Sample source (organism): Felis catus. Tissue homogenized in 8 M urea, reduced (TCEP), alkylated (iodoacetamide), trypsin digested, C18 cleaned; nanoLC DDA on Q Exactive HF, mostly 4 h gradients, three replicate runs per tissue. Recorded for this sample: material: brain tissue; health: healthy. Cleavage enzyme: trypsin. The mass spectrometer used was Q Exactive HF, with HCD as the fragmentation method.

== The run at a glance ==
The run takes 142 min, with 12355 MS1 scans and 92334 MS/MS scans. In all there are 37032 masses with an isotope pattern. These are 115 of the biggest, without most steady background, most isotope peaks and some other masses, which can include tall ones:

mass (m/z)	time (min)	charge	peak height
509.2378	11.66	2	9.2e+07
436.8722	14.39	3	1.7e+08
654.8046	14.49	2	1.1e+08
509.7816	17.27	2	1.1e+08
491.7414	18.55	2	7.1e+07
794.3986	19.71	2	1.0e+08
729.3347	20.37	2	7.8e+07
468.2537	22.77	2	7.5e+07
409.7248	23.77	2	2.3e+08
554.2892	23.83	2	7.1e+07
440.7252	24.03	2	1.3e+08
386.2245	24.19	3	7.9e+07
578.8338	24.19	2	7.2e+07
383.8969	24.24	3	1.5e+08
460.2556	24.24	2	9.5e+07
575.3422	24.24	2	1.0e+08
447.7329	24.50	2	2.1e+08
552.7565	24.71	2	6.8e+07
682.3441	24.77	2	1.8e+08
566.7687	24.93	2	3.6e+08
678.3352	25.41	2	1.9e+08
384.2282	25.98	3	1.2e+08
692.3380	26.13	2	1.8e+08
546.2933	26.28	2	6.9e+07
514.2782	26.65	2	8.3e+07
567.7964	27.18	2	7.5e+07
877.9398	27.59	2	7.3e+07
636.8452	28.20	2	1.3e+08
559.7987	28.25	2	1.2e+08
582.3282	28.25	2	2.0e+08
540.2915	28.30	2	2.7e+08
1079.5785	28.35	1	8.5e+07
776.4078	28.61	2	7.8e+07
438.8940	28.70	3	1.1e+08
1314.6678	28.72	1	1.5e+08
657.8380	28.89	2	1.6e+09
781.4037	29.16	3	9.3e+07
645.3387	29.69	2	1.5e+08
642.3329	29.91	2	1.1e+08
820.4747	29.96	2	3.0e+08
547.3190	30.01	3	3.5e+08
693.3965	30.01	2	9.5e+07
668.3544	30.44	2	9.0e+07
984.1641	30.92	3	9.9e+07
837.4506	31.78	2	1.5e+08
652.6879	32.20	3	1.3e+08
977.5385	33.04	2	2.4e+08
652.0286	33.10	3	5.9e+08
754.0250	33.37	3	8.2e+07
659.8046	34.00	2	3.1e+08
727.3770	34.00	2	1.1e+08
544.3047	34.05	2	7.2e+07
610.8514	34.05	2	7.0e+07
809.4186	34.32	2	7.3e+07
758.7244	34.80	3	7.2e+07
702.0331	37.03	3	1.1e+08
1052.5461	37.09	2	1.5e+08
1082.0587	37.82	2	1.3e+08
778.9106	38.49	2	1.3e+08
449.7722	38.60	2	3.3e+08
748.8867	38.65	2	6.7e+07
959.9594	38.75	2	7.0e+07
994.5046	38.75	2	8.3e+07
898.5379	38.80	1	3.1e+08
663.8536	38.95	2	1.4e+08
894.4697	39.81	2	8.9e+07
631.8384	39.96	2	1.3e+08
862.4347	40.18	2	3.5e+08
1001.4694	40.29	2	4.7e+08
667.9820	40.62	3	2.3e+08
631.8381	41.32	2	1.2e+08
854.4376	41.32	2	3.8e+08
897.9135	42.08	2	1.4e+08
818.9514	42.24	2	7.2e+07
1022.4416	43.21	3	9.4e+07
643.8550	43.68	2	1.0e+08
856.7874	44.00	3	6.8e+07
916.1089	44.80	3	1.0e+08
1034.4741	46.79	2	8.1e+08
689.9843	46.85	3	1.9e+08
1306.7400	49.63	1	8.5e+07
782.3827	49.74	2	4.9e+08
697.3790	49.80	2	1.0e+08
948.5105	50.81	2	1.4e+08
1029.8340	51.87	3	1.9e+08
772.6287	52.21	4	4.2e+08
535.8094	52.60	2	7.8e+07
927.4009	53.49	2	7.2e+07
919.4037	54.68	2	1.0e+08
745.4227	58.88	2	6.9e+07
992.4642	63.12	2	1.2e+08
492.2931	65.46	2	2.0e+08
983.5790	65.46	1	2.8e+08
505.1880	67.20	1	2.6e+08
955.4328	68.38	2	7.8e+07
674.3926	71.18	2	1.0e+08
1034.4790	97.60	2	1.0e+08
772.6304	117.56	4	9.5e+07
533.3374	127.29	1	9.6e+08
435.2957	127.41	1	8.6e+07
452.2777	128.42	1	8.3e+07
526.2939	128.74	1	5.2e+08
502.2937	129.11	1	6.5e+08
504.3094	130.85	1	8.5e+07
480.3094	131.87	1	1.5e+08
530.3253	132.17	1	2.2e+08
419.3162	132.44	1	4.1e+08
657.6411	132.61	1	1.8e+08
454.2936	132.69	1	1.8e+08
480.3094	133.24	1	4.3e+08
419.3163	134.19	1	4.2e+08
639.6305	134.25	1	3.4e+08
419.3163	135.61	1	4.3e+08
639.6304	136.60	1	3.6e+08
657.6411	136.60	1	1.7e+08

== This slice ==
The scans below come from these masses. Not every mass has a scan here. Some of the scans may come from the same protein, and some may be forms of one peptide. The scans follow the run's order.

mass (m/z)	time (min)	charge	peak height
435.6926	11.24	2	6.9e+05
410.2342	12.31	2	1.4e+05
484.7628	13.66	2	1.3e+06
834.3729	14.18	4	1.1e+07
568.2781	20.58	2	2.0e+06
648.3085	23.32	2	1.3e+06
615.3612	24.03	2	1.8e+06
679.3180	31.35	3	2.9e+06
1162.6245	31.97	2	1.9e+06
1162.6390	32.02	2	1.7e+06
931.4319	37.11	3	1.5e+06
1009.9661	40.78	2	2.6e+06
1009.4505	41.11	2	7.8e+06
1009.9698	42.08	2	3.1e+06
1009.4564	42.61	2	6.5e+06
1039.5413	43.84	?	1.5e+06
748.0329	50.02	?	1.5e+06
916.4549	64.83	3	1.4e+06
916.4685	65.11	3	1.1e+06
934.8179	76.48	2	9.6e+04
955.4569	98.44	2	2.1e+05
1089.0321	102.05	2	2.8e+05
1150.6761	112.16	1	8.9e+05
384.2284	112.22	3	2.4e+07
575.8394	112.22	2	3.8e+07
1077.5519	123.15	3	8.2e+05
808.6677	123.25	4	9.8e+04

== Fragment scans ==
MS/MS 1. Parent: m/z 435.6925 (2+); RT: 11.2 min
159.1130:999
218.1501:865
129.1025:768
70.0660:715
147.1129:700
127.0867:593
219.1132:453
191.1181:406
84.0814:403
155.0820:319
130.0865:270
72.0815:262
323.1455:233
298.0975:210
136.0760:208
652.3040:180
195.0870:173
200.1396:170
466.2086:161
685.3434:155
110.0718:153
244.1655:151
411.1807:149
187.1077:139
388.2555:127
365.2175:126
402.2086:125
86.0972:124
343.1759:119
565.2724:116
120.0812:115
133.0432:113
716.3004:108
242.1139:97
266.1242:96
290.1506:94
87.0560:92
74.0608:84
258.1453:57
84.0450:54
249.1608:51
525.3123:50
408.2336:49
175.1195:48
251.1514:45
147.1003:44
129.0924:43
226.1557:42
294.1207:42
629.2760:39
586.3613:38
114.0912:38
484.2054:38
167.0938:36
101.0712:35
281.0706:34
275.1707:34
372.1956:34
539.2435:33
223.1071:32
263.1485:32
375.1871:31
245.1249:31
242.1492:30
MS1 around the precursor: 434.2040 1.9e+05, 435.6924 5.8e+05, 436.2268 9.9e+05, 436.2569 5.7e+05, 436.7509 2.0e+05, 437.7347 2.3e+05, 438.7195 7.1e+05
Sequence: GPSYGM[Oxidation]SR - 50%; or something unlisted - 50%
Source protein: Transgelin (TAGLN, A0ABI8ADB1), if the peptide is right
Peak annotations: 70.0660 [Imm-P], 127.0867 [a2], 155.0820 [b2], 136.0760 [Imm-Y], 652.3040 [y6-CH4SO], 466.2086 [y4], 402.2086 [y4-CH4SO], 565.2724 [y5-CH4SO], 716.3004 [y6], 242.1139 [b3], 175.1195 [y1], 629.2760 [y5], 245.1249 [y2-NH3]

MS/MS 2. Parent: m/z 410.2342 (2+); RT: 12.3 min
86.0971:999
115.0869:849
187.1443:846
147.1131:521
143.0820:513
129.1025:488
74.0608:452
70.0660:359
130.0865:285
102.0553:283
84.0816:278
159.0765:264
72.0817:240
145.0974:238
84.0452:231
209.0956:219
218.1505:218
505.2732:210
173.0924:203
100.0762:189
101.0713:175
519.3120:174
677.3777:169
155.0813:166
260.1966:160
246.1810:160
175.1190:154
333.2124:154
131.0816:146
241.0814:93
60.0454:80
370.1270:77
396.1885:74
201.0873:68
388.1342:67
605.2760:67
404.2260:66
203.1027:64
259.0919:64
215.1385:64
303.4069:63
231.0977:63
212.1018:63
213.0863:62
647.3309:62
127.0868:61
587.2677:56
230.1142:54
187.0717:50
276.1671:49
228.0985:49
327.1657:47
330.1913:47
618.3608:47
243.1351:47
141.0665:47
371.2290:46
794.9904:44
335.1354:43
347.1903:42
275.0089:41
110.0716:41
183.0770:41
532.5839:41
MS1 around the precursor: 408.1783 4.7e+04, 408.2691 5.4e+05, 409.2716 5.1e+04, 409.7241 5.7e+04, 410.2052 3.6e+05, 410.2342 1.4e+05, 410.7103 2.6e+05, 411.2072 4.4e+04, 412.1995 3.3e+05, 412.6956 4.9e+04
Sequence: AASASVSVK - 99%
Source protein: Microtubule associated protein 1S (MAP1S, A0ABI8ASN9)
Peak annotations: 115.0869 [a2], 147.1131 [y1], 143.0820 [b2], 129.1025 [y1-H2O], 130.0865 [y1-NH3], 84.0816 [Imm-K-NH3], 72.0817 [Imm-V], 519.3120 [y5], 677.3777 [y7], 246.1810 [y2], 333.2124 [y3], 60.0454 [Imm-S], 212.1018 [b3-H2O], 230.1142 [b3], 330.1913 [y7-H2O^2+]

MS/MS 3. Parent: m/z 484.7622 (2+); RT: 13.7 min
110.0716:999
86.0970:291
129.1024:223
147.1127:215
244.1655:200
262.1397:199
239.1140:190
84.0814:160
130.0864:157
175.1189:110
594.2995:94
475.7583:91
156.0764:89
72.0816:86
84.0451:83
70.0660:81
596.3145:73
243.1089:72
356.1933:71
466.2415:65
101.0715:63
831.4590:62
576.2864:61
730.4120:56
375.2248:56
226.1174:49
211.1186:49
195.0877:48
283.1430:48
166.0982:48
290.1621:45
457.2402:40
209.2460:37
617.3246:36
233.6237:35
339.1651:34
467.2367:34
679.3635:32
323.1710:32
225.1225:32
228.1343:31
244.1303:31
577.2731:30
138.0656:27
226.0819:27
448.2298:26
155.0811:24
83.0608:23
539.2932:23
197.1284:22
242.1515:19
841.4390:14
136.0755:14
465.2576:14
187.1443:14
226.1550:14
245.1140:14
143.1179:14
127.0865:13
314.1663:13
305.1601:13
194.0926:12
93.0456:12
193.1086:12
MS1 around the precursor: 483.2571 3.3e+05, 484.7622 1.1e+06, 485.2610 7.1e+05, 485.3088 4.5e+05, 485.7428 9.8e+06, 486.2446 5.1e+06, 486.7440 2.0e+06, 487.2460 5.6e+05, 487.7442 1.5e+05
Sequence: HTLNQIDK - 99%
Source protein: Alpha-2-HS-glycoprotein (AHSG, A0ABI7YYG7)
Peak annotations: 110.0716 [Imm-H], 86.0970 [Imm-L/I], 129.1024 [y1-H2O], 147.1127 [y1], 262.1397 [y2], 239.1140 [b2], 84.0814 [Imm-K-NH3], 130.0864 [y1-NH3], 594.2995 [b5], 475.7583 [p-H2O^2+], 84.0451 [Imm-Q-NH3], 243.1089 [int(NQ)], 356.1933 [int(LNQ)], 466.2415 [b4], 101.0715 [Imm-Q], 831.4590 [y7], 576.2864 [b5-H2O], 730.4120 [y6], 375.2248 [y3], 211.1186 [a2], 457.2402 [int(TLNQ)], 617.3246 [y5], 233.6237 [b4^2+], 228.1343 [int(LN)], 244.1303 [y2-H2O], 577.2731 [b5-NH3], 448.2298 [b4-H2O], 242.1515 [int(QI)], 245.1140 [y2-NH3]

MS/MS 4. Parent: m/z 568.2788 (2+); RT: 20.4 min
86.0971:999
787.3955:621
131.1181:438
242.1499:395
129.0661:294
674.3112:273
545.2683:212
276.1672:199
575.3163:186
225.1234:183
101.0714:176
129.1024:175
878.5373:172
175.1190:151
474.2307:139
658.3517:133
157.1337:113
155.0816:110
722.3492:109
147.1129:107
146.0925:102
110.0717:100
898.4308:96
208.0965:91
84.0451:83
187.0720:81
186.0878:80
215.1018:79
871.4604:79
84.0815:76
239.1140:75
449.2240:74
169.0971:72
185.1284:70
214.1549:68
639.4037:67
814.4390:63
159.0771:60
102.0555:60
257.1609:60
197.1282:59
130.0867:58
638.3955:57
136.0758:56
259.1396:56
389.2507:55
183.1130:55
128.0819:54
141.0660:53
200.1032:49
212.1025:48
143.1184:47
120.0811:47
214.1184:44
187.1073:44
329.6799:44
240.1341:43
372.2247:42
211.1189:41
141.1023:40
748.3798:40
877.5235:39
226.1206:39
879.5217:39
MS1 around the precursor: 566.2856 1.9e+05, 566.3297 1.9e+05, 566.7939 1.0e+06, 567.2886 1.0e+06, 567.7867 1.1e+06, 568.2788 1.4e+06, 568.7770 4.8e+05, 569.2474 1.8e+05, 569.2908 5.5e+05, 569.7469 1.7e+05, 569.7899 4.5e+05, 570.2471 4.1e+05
Sequence: GAAGGVM[Oxidation]GELTR at M+1 - 99%
Source protein: V-SNARE coiled-coil homology domain-containing protein (STXBP5L, A0ABI7YKX5)
Peak annotations: 86.0971 [Imm-L/I], 129.0661 [b2], 276.1672 [y2], 575.3163 [y5], 101.0714 [a2], 175.1190 [y1], 658.3517 [y6-CH4SO], 722.3492 [y6], 84.0451 [Imm-E-H2O], 186.0878 [int(AGG)], 871.4604 [y9-CH4SO], 239.1140 [b4-H2O], 814.4390 [y8-CH4SO], 102.0555 [Imm-E], 259.1396 [y2-NH3], 389.2507 [y3], 200.1032 [b3], 214.1184 [int(GGV)], 372.2247 [y3-NH3]

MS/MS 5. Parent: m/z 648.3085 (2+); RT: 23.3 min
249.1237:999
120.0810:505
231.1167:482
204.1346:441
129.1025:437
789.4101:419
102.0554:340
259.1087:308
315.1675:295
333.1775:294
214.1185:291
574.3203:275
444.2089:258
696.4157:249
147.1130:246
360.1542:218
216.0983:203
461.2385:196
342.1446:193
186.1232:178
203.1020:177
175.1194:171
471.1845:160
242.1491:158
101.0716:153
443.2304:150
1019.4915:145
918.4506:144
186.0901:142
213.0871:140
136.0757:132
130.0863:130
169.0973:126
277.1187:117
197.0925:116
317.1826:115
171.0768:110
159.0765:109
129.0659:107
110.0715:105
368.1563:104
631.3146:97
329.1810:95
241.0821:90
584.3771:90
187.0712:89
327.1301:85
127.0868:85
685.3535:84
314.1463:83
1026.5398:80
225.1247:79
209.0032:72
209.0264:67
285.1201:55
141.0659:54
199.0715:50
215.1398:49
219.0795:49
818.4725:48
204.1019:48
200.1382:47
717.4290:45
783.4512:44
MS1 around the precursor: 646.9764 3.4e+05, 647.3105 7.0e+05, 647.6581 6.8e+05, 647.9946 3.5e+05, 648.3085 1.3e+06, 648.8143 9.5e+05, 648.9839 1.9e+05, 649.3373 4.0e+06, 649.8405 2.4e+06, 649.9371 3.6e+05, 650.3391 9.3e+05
Sequence: EFTESQLQEGK - 99%
Source protein: Transgelin (TAGLN, A0ABI8ADB1)
Peak annotations: 249.1237 [a2], 120.0810 [Imm-F], 204.1346 [y2], 129.1025 [y1-H2O], 789.4101 [y7], 102.0554 [a1], 259.1087 [b2-H2O], 315.1675 [y3-H2O], 333.1775 [y3], 574.3203 [y5], 444.2089 [y4-NH3], 147.1130 [y1], 360.1542 [b3-H2O], 216.0983 [int(SQ)], 461.2385 [y4], 186.1232 [y2-H2O], 242.1491 [int(QL)], 101.0716 [Imm-Q], 443.2304 [y4-H2O], 918.4506 [y8], 130.0863 [y1-NH3], 277.1187 [b2], 159.0765 [int(EG-CO)], 329.1810 [int(SQL)], 187.0712 [int(EG)], 685.3535 [y6-NH3]

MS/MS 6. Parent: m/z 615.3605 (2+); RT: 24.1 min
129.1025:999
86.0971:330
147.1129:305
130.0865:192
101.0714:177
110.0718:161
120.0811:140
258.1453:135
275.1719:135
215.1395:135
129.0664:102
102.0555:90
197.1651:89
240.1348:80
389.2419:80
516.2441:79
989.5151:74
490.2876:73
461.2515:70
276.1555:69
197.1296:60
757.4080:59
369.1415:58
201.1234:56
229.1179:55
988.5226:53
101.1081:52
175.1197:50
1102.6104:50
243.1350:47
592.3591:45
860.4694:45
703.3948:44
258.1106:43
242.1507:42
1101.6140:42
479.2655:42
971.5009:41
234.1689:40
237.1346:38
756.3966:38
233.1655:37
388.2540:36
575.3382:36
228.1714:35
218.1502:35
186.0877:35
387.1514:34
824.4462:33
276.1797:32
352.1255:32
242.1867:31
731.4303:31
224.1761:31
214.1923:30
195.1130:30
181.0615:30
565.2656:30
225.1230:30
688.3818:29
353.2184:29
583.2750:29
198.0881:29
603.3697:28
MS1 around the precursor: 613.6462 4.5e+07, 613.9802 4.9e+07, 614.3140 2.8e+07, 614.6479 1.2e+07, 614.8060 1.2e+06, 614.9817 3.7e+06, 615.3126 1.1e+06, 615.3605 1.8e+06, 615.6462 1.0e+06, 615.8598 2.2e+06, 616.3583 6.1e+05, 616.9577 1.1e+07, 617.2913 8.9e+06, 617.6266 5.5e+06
Sequence: KLQEQLTLEK - 99%
Source protein: LIM domain 7 (LMO7, A0ABI7W0H4)
Peak annotations: 129.1025 [y1-H2O], 86.0971 [Imm-L/I], 147.1129 [y1], 130.0865 [y1-NH3], 101.0714 [Imm-Q], 258.1453 [y2-H2O], 102.0555 [Imm-E], 389.2419 [y3], 490.2876 [y4], 276.1555 [y2], 988.5226 [y8], 101.1081 [a1], 1102.6104 [y9 isotope], 860.4694 [y7], 1101.6140 [y9], 971.5009 [y8-NH3], 824.4462 [b7-NH3], 242.1867 [b2], 731.4303 [y6], 224.1761 [b2-H2O], 214.1923 [a2], 353.2184 [b3-NH3], 603.3697 [y5]

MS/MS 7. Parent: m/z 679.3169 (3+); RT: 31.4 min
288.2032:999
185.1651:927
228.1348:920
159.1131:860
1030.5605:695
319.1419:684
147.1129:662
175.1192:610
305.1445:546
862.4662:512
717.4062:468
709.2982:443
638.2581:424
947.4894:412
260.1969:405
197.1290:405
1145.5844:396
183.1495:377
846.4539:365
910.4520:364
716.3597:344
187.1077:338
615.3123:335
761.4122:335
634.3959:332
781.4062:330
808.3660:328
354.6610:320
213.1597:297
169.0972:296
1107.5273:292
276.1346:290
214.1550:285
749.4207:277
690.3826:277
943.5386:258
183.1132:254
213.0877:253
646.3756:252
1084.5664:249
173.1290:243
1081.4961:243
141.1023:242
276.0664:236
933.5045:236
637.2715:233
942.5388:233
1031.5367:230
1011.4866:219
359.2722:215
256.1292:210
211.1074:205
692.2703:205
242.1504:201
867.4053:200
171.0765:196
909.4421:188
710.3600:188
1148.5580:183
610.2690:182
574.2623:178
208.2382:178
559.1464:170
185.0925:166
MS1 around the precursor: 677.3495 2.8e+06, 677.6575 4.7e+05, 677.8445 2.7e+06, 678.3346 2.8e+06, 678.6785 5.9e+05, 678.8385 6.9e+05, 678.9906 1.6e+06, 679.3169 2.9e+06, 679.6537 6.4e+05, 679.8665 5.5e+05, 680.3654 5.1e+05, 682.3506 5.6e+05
Sequence: QLM[Oxidation]EHAVEGDC[Carbamidomethyl]DFQVLK at M+1 - 98%
Source protein: Alpha-2-HS-glycoprotein (AHSG, A0ABI7YYG7)
Peak annotations: 319.1419 [b5-H2O^2+], 147.1129 [y1], 709.2982 [b6-NH3], 638.2581 [b5-NH3], 260.1969 [y2], 910.4520 [y7 isotope], 634.3959 [y5], 808.3660 [b7-NH3], 354.6610 [b6-H2O^2+], 214.1550 [a2], 749.4207 [y6], 1081.4961 [y9], 637.2715 [b5-H2O], 692.2703 [b12-H2O^2+], 242.1504 [b2], 909.4421 [y7]

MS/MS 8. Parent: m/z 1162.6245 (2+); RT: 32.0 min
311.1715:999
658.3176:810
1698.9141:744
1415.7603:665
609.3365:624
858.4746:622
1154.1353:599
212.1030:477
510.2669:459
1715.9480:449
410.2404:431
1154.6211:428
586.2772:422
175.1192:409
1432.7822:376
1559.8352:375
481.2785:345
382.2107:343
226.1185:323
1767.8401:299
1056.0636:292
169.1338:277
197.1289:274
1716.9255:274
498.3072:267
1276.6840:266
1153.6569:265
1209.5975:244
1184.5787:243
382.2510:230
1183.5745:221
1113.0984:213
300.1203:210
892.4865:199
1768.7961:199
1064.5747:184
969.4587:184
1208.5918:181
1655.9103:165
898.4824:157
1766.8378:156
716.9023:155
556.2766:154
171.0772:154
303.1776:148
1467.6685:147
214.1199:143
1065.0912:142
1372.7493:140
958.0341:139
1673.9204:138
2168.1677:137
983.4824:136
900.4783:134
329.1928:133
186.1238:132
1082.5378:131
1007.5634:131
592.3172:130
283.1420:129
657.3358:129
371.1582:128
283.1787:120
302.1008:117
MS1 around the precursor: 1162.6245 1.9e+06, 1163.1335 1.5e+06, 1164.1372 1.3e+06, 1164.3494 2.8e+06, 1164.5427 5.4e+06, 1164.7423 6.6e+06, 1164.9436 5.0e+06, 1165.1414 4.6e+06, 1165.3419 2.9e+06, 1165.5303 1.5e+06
Sequence: VPNVAQPSVPVAAGPVVRPC[Carbamidomethyl]PGR - 90%
Source protein: Alpha-2-HS-glycoprotein (AHSG, A0ABI7YYG7)
Peak annotations: 311.1715 [b3], 1698.9141 [y17-NH3], 1415.7603 [y14-NH3], 609.3365 [b6], 858.4746 [y17^2+], 1154.1353 [p-NH3^2+], 212.1030 [int(PN)], 510.2669 [int(PNVAQ)], 1715.9480 [y17], 410.2404 [b4], 586.2772 [y5], 175.1192 [y1], 1432.7822 [y14], 481.2785 [b5], 382.2107 [int(PNVA)], 226.1185 [int(QP)], 1056.0636 [y21-NH3^2+], 169.1338 [a2], 197.1289 [b2], 1113.0984 [y22^2+], 892.4865 [b9], 1064.5747 [y21^2+], 716.9023 [y14^2+], 214.1199 [int(NV)], 958.0341 [y19^2+], 329.1928 [y3], 186.1238 [int(NV-CO)], 1007.5634 [y20^2+], 592.3172 [b6-NH3], 283.1787 [a3]

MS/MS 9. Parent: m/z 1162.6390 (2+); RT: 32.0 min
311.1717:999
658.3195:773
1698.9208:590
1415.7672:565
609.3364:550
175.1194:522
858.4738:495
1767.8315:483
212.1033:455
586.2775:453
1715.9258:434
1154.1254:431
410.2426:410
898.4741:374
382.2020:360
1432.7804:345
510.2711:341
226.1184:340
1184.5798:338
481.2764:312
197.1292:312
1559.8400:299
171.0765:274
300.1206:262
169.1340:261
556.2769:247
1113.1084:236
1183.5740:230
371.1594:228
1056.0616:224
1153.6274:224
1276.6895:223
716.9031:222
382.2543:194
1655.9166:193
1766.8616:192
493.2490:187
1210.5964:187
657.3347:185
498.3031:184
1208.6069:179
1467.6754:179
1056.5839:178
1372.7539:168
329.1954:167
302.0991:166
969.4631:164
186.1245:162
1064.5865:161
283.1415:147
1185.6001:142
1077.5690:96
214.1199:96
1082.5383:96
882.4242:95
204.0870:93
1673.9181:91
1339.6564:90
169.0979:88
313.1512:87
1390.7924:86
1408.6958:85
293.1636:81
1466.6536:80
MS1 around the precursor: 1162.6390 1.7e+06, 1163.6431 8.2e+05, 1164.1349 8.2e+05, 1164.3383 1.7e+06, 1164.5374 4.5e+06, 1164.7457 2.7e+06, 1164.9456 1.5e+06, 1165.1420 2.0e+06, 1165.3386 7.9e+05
The same precursor as scan 8 and at about the same time. Recurring here: scan 8's y3, y5, y14, y14^2+, y17, y17^2+, y21^2+ and y22^2+.
Sequence: VPNVAQPSVPVAAGPVVRPC[Carbamidomethyl]PGR - 90%
Source protein: Alpha-2-HS-glycoprotein (AHSG, A0ABI7YYG7)
Peak annotations: 311.1717 [b3], 1698.9208 [y17-NH3], 1415.7672 [y14-NH3], 609.3364 [b6], 175.1194 [y1], 858.4738 [y17^2+], 212.1033 [int(PN)], 586.2775 [y5], 1715.9258 [y17], 1154.1254 [p-NH3^2+], 410.2426 [b4], 1432.7804 [y14], 510.2711 [int(PNVAQ)], 226.1184 [int(QP)], 481.2764 [b5], 197.1292 [b2], 169.1340 [a2], 1113.1084 [y22^2+], 1056.0616 [y21-NH3^2+], 1153.6274 [p-H2O^2+], 716.9031 [y14^2+], 329.1954 [y3], 186.1245 [int(NV-CO)], 1064.5865 [y21^2+], 1077.5690 [y10-NH3], 214.1199 [int(NV)], 313.1512 [int(QPS)], 293.1636 [b3-H2O]

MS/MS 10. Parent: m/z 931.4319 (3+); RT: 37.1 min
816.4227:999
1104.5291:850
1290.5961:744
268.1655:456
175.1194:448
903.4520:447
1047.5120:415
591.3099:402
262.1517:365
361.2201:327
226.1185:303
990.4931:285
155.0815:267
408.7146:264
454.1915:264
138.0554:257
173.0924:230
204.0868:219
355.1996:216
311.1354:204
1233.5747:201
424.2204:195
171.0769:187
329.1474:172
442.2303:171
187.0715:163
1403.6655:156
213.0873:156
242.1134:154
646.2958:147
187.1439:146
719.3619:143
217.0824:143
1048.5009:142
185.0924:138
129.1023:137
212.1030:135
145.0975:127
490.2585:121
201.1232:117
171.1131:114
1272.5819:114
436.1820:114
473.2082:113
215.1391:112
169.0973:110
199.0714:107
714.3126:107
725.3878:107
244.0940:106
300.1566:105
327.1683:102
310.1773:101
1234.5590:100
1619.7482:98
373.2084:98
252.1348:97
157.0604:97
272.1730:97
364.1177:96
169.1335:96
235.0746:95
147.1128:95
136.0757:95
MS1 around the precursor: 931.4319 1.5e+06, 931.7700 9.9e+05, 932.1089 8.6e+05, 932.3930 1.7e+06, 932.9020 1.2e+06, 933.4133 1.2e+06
Sequence: ATLSSPSGPDLM[Oxidation]SELGEGGSSPQTEVSR - 99%
Source protein: LIM domain 7 (LMO7, A0ABI7W0H4)
Peak annotations: 816.4227 [y7], 1104.5291 [y11], 1290.5961 [y13], 268.1655 [b3-H2O], 175.1194 [y1], 903.4520 [y8], 1047.5120 [y10], 591.3099 [y5], 262.1517 [y2], 361.2201 [y3], 226.1185 [int(PQ)], 990.4931 [y9], 155.0815 [b2-H2O], 408.7146 [y7^2+], 454.1915 [int(PSGPD)], 173.0924 [b2], 355.1996 [b4-H2O], 1233.5747 [y12], 329.1474 [int(SPSG)], 442.2303 [b5-H2O], 187.0715 [int(GE)], 1403.6655 [y14], 213.0873 [int(PD)], 242.1134 [int(PSG)], 187.1439 [int(TL-CO)], 719.3619 [y6], 217.0824 [int(SE)], 185.0924 [int(SP)], 145.0975 [a2], 490.2585 [y4], 201.1232 [int(LS)], 171.1131 [int(LG)], 1272.5819 [y13-H2O], 473.2082 [int(PDLM[Oxidation])], 215.1391 [int(TL)], 199.0714 [int(SE-H2O)], 244.0940 [int(GEG)], 300.1566 [int(ELG)], 327.1683 [int(PQT)], 1619.7482 [y16], 373.2084 [b4], 364.1177 [int(M[Oxidation]SE)], 235.0746 [int(M[Oxidation]S)]

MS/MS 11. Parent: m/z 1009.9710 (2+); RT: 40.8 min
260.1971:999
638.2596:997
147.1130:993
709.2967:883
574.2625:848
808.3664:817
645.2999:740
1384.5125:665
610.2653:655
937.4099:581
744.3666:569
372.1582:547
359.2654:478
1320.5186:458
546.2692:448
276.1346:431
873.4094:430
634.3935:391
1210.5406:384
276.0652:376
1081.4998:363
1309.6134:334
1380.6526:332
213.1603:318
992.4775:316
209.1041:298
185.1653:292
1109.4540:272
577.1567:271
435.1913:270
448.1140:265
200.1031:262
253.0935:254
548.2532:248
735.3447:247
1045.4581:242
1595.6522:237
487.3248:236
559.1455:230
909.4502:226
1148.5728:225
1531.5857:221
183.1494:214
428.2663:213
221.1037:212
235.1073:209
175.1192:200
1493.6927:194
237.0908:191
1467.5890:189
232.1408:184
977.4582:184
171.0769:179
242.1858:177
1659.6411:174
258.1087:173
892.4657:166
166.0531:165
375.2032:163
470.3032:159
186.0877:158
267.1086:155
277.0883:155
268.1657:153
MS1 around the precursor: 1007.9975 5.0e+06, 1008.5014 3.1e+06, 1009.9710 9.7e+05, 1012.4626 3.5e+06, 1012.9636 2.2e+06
Sequence: QLMEHAVEGDC[Carbamidomethyl]DFQVLK - 99%
Source protein: Alpha-2-HS-glycoprotein (AHSG, A0ABI7YYG7)
Peak annotations: 260.1971 [y2], 147.1130 [y1], 359.2654 [y3], 634.3935 [y5], 1210.5406 [y10], 1081.4998 [y9], 1309.6134 [y11], 1380.6526 [y12], 448.1140 [int(GDC[Carbamidomethyl]D)], 487.3248 [y4], 909.4502 [y7], 977.4582 [b9-H2O], 242.1858 [y2-H2O], 375.2032 [int(FQV)]

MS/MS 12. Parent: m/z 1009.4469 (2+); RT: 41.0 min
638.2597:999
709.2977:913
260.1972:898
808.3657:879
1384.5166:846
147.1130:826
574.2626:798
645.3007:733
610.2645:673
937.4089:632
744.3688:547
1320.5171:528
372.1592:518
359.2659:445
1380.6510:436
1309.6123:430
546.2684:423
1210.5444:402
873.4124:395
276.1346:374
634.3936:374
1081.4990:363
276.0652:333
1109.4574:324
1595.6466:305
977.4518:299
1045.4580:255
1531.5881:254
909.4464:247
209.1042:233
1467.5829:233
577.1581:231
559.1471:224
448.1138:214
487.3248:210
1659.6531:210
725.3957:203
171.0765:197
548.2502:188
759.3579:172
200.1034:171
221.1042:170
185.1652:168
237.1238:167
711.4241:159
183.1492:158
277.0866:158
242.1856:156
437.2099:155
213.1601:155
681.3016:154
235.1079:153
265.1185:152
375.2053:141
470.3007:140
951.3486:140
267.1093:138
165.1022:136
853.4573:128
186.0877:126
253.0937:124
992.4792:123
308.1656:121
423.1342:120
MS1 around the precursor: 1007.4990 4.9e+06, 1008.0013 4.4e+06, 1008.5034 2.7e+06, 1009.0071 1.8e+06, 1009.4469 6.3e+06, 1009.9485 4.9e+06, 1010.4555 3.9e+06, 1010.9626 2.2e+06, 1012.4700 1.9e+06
Relative to scan 11, the neutral mass is about 1.05 Da lighter. The peaks in common include that scan's y3, y4, y5, y7, y9, y10, y11 and y12.
Sequence: [Gln->pyro-Glu]-QLM[Oxidation]EHAVEGDC[Carbamidomethyl]DFQVLK - 99%
Source protein: Alpha-2-HS-glycoprotein (AHSG, A0ABI7YYG7)
Peak annotations: 638.2597 [b5], 709.2977 [b6], 260.1972 [y2], 808.3657 [b7], 1384.5166 [b12], 147.1130 [y1], 574.2626 [b5-CH4SO], 645.3007 [b6-CH4SO], 610.2645 [a5], 937.4089 [b8], 744.3688 [b7-CH4SO], 1320.5171 [b12-CH4SO], 372.1592 [b3], 359.2659 [y3], 1380.6510 [y12], 1309.6123 [y11], 1210.5444 [y10], 873.4124 [b8-CH4SO], 276.1346 [int(FQ)], 634.3936 [y5], 1081.4990 [y9], 276.0652 [int(DC[Carbamidomethyl])], 1109.4574 [b10], 1595.6466 [b14-CH4SO], 977.4518 [p-CH4SO^2+], 1045.4580 [b10-CH4SO], 1531.5881 [b13], 909.4464 [y7], 209.1042 [int(HA)], 1467.5829 [b13-CH4SO], 448.1138 [int(GDC[Carbamidomethyl]D)], 487.3248 [y4], 1659.6531 [b14], 759.3579 [y13^2+], 185.1652 [int(VL-CO)], 277.0866 [int(M[Oxidation]E)], 242.1856 [y2-H2O], 213.1601 [int(VL)], 681.3016 [a6], 375.2053 [int(FQV)], 470.3007 [y4-NH3], 267.1093 [int(EH)], 423.1342 [int(C[Carbamidomethyl]DF)]

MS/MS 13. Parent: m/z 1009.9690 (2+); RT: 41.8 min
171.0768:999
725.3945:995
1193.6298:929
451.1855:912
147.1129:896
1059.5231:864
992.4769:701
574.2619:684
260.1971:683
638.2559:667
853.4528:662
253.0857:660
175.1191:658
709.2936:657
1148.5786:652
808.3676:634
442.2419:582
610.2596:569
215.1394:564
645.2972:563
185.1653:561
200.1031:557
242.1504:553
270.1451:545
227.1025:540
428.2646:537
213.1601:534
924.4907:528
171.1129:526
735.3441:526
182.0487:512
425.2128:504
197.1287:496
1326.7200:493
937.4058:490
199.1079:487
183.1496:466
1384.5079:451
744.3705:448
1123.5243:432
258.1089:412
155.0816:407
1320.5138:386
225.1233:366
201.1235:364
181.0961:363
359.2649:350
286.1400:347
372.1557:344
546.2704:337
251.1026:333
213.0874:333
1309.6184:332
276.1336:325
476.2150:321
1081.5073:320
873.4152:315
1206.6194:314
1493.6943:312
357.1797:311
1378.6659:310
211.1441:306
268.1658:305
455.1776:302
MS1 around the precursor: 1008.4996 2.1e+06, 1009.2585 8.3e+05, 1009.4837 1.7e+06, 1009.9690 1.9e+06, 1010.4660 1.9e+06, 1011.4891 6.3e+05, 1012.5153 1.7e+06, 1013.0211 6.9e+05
Same precursor as scan 11. The peaks in common include that scan's y1, y2, y3, y9 and y11.
Sequence: QLMEHAVEGDC[Carbamidomethyl]DFQVLK - 90%
Source protein: Alpha-2-HS-glycoprotein (AHSG, A0ABI7YYG7)
Peak annotations: 147.1129 [y1], 260.1971 [y2], 242.1504 [b2], 225.1233 [b2-NH3], 359.2649 [y3], 1309.6184 [y11], 1081.5073 [y9]

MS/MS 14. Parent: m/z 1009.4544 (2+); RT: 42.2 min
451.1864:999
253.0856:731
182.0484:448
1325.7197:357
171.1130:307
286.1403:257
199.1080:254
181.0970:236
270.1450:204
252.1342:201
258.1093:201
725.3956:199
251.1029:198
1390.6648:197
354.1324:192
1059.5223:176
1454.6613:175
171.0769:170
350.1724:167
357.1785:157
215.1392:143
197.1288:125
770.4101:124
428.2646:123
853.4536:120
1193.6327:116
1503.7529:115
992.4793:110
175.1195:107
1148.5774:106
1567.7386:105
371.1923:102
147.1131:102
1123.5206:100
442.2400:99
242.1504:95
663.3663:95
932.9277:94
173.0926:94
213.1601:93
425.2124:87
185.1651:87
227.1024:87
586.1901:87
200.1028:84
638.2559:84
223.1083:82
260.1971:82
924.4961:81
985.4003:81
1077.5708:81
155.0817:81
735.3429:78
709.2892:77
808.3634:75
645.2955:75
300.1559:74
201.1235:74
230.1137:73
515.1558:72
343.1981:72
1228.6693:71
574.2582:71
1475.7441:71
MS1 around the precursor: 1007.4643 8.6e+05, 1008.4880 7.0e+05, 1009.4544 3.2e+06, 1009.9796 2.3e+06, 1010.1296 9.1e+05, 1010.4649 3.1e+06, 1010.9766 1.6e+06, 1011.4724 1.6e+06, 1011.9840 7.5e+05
Same precursor as scan 12. The peaks in common include scan 12's b5, b6, b7, y1 and y2.
Sequence: [Gln->pyro-Glu]-QLM[Oxidation]EHAVEGDC[Carbamidomethyl]DFQVLK - 90%
Source protein: Alpha-2-HS-glycoprotein (AHSG, A0ABI7YYG7)
Peak annotations: 197.1288 [a2], 147.1131 [y1], 638.2559 [b5], 260.1971 [y2], 709.2892 [b6], 808.3634 [b7], 645.2955 [b6-CH4SO], 574.2582 [b5-CH4SO]

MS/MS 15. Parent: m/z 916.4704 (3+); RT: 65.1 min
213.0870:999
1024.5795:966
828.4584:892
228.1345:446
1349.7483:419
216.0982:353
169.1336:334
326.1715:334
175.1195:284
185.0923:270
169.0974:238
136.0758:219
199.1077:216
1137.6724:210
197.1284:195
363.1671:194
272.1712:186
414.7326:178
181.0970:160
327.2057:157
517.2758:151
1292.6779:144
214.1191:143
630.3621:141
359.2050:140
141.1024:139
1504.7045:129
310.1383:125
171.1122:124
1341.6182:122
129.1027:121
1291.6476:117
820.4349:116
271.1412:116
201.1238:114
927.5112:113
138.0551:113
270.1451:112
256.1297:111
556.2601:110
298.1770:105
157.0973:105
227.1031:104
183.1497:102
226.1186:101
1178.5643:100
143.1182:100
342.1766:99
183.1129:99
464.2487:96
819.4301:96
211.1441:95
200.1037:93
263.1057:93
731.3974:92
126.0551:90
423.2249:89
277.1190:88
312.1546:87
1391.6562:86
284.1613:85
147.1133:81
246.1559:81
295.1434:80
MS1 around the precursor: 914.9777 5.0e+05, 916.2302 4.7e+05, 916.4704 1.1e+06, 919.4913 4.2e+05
Sequence: SQFFEQGSSDSVVPDLPVPTLSAPSR - 90%
Source protein: LIM domain 7 (LMO7, A0ABI7W0H4)
Peak annotations: 1024.5795 [y10], 828.4584 [y8], 1349.7483 [y13], 216.0982 [b2], 326.1715 [int(PDL)], 175.1195 [y1], 1137.6724 [y11], 363.1671 [b3], 414.7326 [y8^2+], 517.2758 [y5], 630.3621 [y6], 359.2050 [y3], 256.1297 [int(SAP)], 298.1770 [int(VPT)], 342.1766 [y3-NH3], 423.2249 [int(PDLP)], 312.1546 [int(VPD)]

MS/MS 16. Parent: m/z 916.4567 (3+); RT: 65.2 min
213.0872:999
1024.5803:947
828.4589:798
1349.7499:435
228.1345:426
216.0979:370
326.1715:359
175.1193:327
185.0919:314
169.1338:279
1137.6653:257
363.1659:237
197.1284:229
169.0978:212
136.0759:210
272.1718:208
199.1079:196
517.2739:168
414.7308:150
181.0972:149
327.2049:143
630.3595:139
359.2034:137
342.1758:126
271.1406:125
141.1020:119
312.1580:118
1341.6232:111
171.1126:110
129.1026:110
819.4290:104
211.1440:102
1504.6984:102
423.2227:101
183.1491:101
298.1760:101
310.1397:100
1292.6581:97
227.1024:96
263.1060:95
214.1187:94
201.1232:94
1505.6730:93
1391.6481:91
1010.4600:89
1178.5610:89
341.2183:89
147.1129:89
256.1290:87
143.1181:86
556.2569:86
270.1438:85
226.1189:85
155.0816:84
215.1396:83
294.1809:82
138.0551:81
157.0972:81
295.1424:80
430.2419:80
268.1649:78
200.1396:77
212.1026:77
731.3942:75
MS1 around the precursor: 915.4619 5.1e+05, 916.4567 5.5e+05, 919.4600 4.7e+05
Same precursor as scan 15 and at about the same time. Shared peaks include scan 15's y3, y5, y6, y8, y8^2+, y10, y11 and y13.
Sequence: SQFFEQGSSDSVVPDLPVPTLSAPSR - 90%
Source protein: LIM domain 7 (LMO7, A0ABI7W0H4)
Peak annotations: 1024.5803 [y10], 828.4589 [y8], 1349.7499 [y13], 216.0979 [b2], 326.1715 [int(PDL)], 175.1193 [y1], 1137.6653 [y11], 363.1659 [b3], 517.2739 [y5], 414.7308 [y8^2+], 630.3595 [y6], 359.2034 [y3], 342.1758 [y3-NH3], 312.1580 [int(VPD)], 423.2227 [int(PDLP)], 298.1760 [int(VPT)], 256.1290 [int(SAP)], 294.1809 [int(PVP)], 430.2419 [y4]

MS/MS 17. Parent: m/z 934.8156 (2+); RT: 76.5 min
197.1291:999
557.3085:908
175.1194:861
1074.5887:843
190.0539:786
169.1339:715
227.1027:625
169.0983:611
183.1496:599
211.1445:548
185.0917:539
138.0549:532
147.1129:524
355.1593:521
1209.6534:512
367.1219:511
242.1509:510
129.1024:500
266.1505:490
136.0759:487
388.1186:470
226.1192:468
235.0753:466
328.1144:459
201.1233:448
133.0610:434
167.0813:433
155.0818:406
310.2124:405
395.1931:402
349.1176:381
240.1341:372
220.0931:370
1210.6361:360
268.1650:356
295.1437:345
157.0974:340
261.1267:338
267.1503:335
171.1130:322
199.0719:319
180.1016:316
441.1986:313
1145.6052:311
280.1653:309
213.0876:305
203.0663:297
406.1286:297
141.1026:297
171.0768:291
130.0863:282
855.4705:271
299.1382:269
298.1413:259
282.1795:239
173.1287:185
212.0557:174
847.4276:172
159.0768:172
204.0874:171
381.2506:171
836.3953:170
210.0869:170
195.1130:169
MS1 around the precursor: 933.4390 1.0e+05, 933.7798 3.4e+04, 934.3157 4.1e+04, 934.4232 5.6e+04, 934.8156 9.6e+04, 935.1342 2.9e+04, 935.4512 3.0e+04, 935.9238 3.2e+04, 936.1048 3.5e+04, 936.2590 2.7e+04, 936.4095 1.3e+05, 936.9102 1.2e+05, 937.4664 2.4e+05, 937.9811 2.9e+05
Sequence: not identified

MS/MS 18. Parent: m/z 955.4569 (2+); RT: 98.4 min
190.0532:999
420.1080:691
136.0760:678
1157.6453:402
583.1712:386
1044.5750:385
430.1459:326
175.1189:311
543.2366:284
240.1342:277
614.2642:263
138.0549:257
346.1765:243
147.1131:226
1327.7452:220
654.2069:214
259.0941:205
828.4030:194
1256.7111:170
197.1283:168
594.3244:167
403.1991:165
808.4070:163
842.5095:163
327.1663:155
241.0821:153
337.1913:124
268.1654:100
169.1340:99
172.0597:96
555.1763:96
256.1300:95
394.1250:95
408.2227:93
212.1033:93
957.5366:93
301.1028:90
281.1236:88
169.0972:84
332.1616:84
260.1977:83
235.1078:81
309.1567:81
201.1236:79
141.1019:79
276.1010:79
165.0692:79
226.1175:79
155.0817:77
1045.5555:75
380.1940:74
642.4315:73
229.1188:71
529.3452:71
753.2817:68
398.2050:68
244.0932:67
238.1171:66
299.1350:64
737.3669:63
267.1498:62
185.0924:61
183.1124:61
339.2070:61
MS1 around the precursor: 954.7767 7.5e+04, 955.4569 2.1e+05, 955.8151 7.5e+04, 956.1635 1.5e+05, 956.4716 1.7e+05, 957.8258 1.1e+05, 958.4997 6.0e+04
Sequence: [Acetyl]-M[Oxidation]DDYAVLSDAELAAVLR - 99%
Source protein: LEM domain-containing protein (EMD, A0ABI7VTM4)
Peak annotations: 190.0532 [b1], 420.1080 [b3], 136.0760 [Imm-Y], 1157.6453 [y11], 583.1712 [b4], 1044.5750 [y10], 175.1189 [y1], 1327.7452 [y13], 654.2069 [b5], 1256.7111 [y12], 842.5095 [y8], 241.0821 [b2-CH4SO], 555.1763 [a4], 394.1250 [int(DDY)], 957.5366 [y9], 235.1078 [int(YA)], 201.1236 [int(LS)], 642.4315 [y6], 529.3452 [y5], 753.2817 [b6], 183.1124 [int(LS-H2O)]

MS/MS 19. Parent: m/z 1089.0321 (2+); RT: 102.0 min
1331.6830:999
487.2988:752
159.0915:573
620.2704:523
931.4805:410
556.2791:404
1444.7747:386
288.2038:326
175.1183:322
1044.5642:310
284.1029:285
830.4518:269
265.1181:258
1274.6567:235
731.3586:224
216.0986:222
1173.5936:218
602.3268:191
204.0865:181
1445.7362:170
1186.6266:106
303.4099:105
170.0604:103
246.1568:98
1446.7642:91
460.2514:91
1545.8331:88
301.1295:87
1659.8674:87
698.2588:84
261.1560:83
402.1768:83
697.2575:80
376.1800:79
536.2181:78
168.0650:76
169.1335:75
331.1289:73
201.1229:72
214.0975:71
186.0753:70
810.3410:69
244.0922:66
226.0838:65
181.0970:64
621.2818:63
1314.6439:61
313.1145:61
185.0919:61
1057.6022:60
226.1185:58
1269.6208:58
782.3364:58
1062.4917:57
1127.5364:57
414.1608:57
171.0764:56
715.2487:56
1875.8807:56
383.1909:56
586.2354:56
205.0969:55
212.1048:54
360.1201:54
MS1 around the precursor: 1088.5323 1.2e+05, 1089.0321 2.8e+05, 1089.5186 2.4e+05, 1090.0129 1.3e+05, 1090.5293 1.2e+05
Sequence: no peptide assigned

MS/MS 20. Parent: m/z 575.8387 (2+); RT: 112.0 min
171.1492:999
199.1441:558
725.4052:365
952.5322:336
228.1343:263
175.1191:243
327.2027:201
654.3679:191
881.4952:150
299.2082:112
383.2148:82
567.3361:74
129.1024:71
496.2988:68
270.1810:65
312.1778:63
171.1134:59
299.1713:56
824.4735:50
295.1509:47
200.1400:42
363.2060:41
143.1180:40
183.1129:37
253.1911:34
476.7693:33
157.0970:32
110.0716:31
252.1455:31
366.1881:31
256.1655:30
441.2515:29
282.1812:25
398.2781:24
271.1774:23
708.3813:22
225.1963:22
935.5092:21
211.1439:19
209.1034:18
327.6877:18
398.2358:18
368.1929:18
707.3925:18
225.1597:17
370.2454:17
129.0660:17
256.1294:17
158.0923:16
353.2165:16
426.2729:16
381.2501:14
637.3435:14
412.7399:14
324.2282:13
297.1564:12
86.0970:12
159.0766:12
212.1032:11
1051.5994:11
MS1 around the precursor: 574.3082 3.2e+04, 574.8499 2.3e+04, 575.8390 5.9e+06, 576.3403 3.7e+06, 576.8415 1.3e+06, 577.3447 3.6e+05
Sequence: ALAANITAHLR - 95%
Source protein: SSD domain-containing protein (NPC1L1, A0ABI7XM03)
Peak annotations: 175.1191 [y1], 327.2027 [b4], 299.2082 [a4], 496.2988 [y4], 824.4735 [y7], 110.0716 [Imm-H], 256.1655 [b3], 271.1774 [y2-NH3], 158.0923 [y1-NH3], 412.7399 [y7^2+], 86.0970 [Imm-L/I]

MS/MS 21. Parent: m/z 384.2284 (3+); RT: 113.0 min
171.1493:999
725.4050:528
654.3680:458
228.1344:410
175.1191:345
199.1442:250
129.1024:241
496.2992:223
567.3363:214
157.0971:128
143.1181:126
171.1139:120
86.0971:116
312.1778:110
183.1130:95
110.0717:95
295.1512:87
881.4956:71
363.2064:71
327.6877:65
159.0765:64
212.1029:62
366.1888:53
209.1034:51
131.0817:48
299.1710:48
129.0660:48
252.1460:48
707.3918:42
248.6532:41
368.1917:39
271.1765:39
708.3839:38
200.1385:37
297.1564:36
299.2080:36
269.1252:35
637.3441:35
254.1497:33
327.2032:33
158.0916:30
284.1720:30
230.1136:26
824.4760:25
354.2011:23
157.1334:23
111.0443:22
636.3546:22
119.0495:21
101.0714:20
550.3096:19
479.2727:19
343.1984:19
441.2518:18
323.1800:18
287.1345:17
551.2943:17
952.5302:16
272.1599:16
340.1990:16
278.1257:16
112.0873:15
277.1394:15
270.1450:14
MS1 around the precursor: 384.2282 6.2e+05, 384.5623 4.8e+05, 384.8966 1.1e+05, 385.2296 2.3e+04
Same neutral mass as scan 20, in a different charge state. Shared peaks include scan 20's b4, y1, y4 and y7.
Sequence: ALAANITAHLR - 90%
Source protein: SSD domain-containing protein (NPC1L1, A0ABI7XM03)
Peak annotations: 175.1191 [y1], 496.2992 [y4], 86.0971 [Imm-L/I], 110.0717 [Imm-H], 248.6532 [y4^2+], 271.1765 [y2-NH3], 299.2080 [a4], 327.2032 [b4], 158.0916 [y1-NH3], 824.4760 [y7], 157.1334 [a2], 479.2727 [y4-NH3], 112.0873 [Imm-R-NH3]

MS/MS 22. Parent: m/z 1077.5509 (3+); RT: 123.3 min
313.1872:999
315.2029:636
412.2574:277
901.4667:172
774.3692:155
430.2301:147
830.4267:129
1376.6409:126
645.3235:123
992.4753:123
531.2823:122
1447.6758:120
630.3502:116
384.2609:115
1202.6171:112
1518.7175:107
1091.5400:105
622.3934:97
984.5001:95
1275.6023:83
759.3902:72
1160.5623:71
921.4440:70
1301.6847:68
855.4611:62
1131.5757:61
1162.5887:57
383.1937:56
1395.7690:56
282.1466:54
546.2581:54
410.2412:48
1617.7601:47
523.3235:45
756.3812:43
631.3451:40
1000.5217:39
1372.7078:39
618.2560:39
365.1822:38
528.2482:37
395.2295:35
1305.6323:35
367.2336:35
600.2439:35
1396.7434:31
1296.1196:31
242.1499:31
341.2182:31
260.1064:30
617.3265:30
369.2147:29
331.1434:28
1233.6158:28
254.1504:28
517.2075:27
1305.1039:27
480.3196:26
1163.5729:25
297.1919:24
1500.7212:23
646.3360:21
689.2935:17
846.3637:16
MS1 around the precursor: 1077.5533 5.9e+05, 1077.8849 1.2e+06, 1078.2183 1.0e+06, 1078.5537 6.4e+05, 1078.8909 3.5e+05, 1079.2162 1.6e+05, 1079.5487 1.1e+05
Sequence: AQLVPLPPSTYVEFAVAATDC[Carbamidomethyl]VAAEVTDPAK - 99%
Source protein: Alpha-2-HS-glycoprotein (AHSG, A0ABI7YYG7)
Peak annotations: 313.1872 [b3], 315.2029 [y3], 412.2574 [b4], 901.4667 [y9], 430.2301 [y4], 830.4267 [y8], 1376.6409 [y13], 645.3235 [int(PPSTYV)], 531.2823 [y5], 1447.6758 [y14], 630.3502 [y6], 384.2609 [a4], 1518.7175 [y15], 622.3934 [b6], 1275.6023 [y12], 759.3902 [y7], 1160.5623 [y11], 383.1937 [int(PPST)], 1395.7690 [b13], 282.1466 [int(PPS)], 546.2581 [int(PPSTY)], 1617.7601 [y16], 1000.5217 [y10], 395.2295 [b4-NH3], 1296.1196 [y25-H2O^2+], 242.1499 [int(QL)], 341.2182 [int(QLV)], 260.1064 [int(C[Carbamidomethyl]V)], 331.1434 [int(C[Carbamidomethyl]VA)], 297.1919 [y3-H2O], 1500.7212 [y15-H2O]

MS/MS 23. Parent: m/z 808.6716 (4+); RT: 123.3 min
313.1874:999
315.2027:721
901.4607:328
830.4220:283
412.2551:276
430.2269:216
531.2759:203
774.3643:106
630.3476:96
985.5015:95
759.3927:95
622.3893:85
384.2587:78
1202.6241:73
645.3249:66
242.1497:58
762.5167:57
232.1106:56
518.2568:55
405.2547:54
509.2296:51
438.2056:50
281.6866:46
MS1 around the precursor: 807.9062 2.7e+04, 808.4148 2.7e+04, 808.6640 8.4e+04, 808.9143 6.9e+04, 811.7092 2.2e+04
Sequence: AQLVPLPPSTYVEFAVAATDC[Carbamidomethyl]VAAEVTDPAK at M+1 - 90%
Source protein: Alpha-2-HS-glycoprotein (AHSG, A0ABI7YYG7)
Peak annotations: 313.1874 [b3], 315.2027 [y3], 901.4607 [y9], 830.4220 [y8], 412.2551 [b4], 430.2269 [y4], 531.2759 [y5], 630.3476 [y6], 759.3927 [y7], 622.3893 [b6], 384.2587 [a4], 645.3249 [int(PPSTYV)], 242.1497 [int(QL)]

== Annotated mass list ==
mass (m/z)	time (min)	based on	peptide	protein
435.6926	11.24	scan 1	GPSYGM[Oxidation]SR (only a guess)	TAGLN, if the peptide is right
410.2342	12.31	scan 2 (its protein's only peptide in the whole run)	AASASVSVK	MAP1S (rests on one peptide)
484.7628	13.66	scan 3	HTLNQIDK	AHSG
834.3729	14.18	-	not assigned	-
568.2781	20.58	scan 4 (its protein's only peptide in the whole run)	GAAGGVM[Oxidation]GELTR at M+1	STXBP5L (rests on one peptide)
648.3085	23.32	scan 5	EFTESQLQEGK	TAGLN
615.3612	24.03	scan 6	KLQEQLTLEK	LMO7
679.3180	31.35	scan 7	QLM[Oxidation]EHAVEGDC[Carbamidomethyl]DFQVLK at M+1	AHSG
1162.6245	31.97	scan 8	VPNVAQPSVPVAAGPVVRPC[Carbamidomethyl]PGR	AHSG
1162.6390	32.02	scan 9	VPNVAQPSVPVAAGPVVRPC[Carbamidomethyl]PGR	AHSG
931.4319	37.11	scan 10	ATLSSPSGPDLM[Oxidation]SELGEGGSSPQTEVSR	LMO7
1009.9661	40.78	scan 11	QLMEHAVEGDC[Carbamidomethyl]DFQVLK	AHSG
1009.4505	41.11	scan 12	[Gln->pyro-Glu]-QLM[Oxidation]EHAVEGDC[Carbamidomethyl]DFQVLK	AHSG
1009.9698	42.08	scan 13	QLMEHAVEGDC[Carbamidomethyl]DFQVLK	AHSG
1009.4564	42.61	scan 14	[Gln->pyro-Glu]-QLM[Oxidation]EHAVEGDC[Carbamidomethyl]DFQVLK	AHSG
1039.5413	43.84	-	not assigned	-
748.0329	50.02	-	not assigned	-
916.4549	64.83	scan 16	SQFFEQGSSDSVVPDLPVPTLSAPSR	LMO7
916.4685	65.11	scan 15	SQFFEQGSSDSVVPDLPVPTLSAPSR	LMO7
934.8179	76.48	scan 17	not assigned	-
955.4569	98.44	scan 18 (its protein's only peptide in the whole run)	[Acetyl]-M[Oxidation]DDYAVLSDAELAAVLR	EMD (rests on one peptide)
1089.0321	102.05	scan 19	not assigned	-
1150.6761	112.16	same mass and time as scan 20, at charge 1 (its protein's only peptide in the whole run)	ALAANITAHLR	NPC1L1 (rests on one peptide)
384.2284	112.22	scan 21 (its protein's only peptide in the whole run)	ALAANITAHLR	NPC1L1 (rests on one peptide)
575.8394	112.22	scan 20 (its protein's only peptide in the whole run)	ALAANITAHLR	NPC1L1 (rests on one peptide)
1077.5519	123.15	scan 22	AQLVPLPPSTYVEFAVAATDC[Carbamidomethyl]VAAEVTDPAK	AHSG
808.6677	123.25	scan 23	AQLVPLPPSTYVEFAVAATDC[Carbamidomethyl]VAAEVTDPAK at M+1	AHSG

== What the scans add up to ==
- Scans 3, 7, 8, 9, 11, 12, 13, 14, 22 and 23: 4 peptides of Alpha-2-HS-glycoprotein (AHSG, A0ABI7YYG7). These scans cover residues 58-65, 104-120, 188-218 and 333-355 of its 361 residues.
- Scans 6, 10, 15 and 16: 3 peptides of LIM domain 7 (LMO7, A0ABI7W0H4). These scans cover residues 950-977, 1142-1167 and 1282-1291 of its 1633 residues.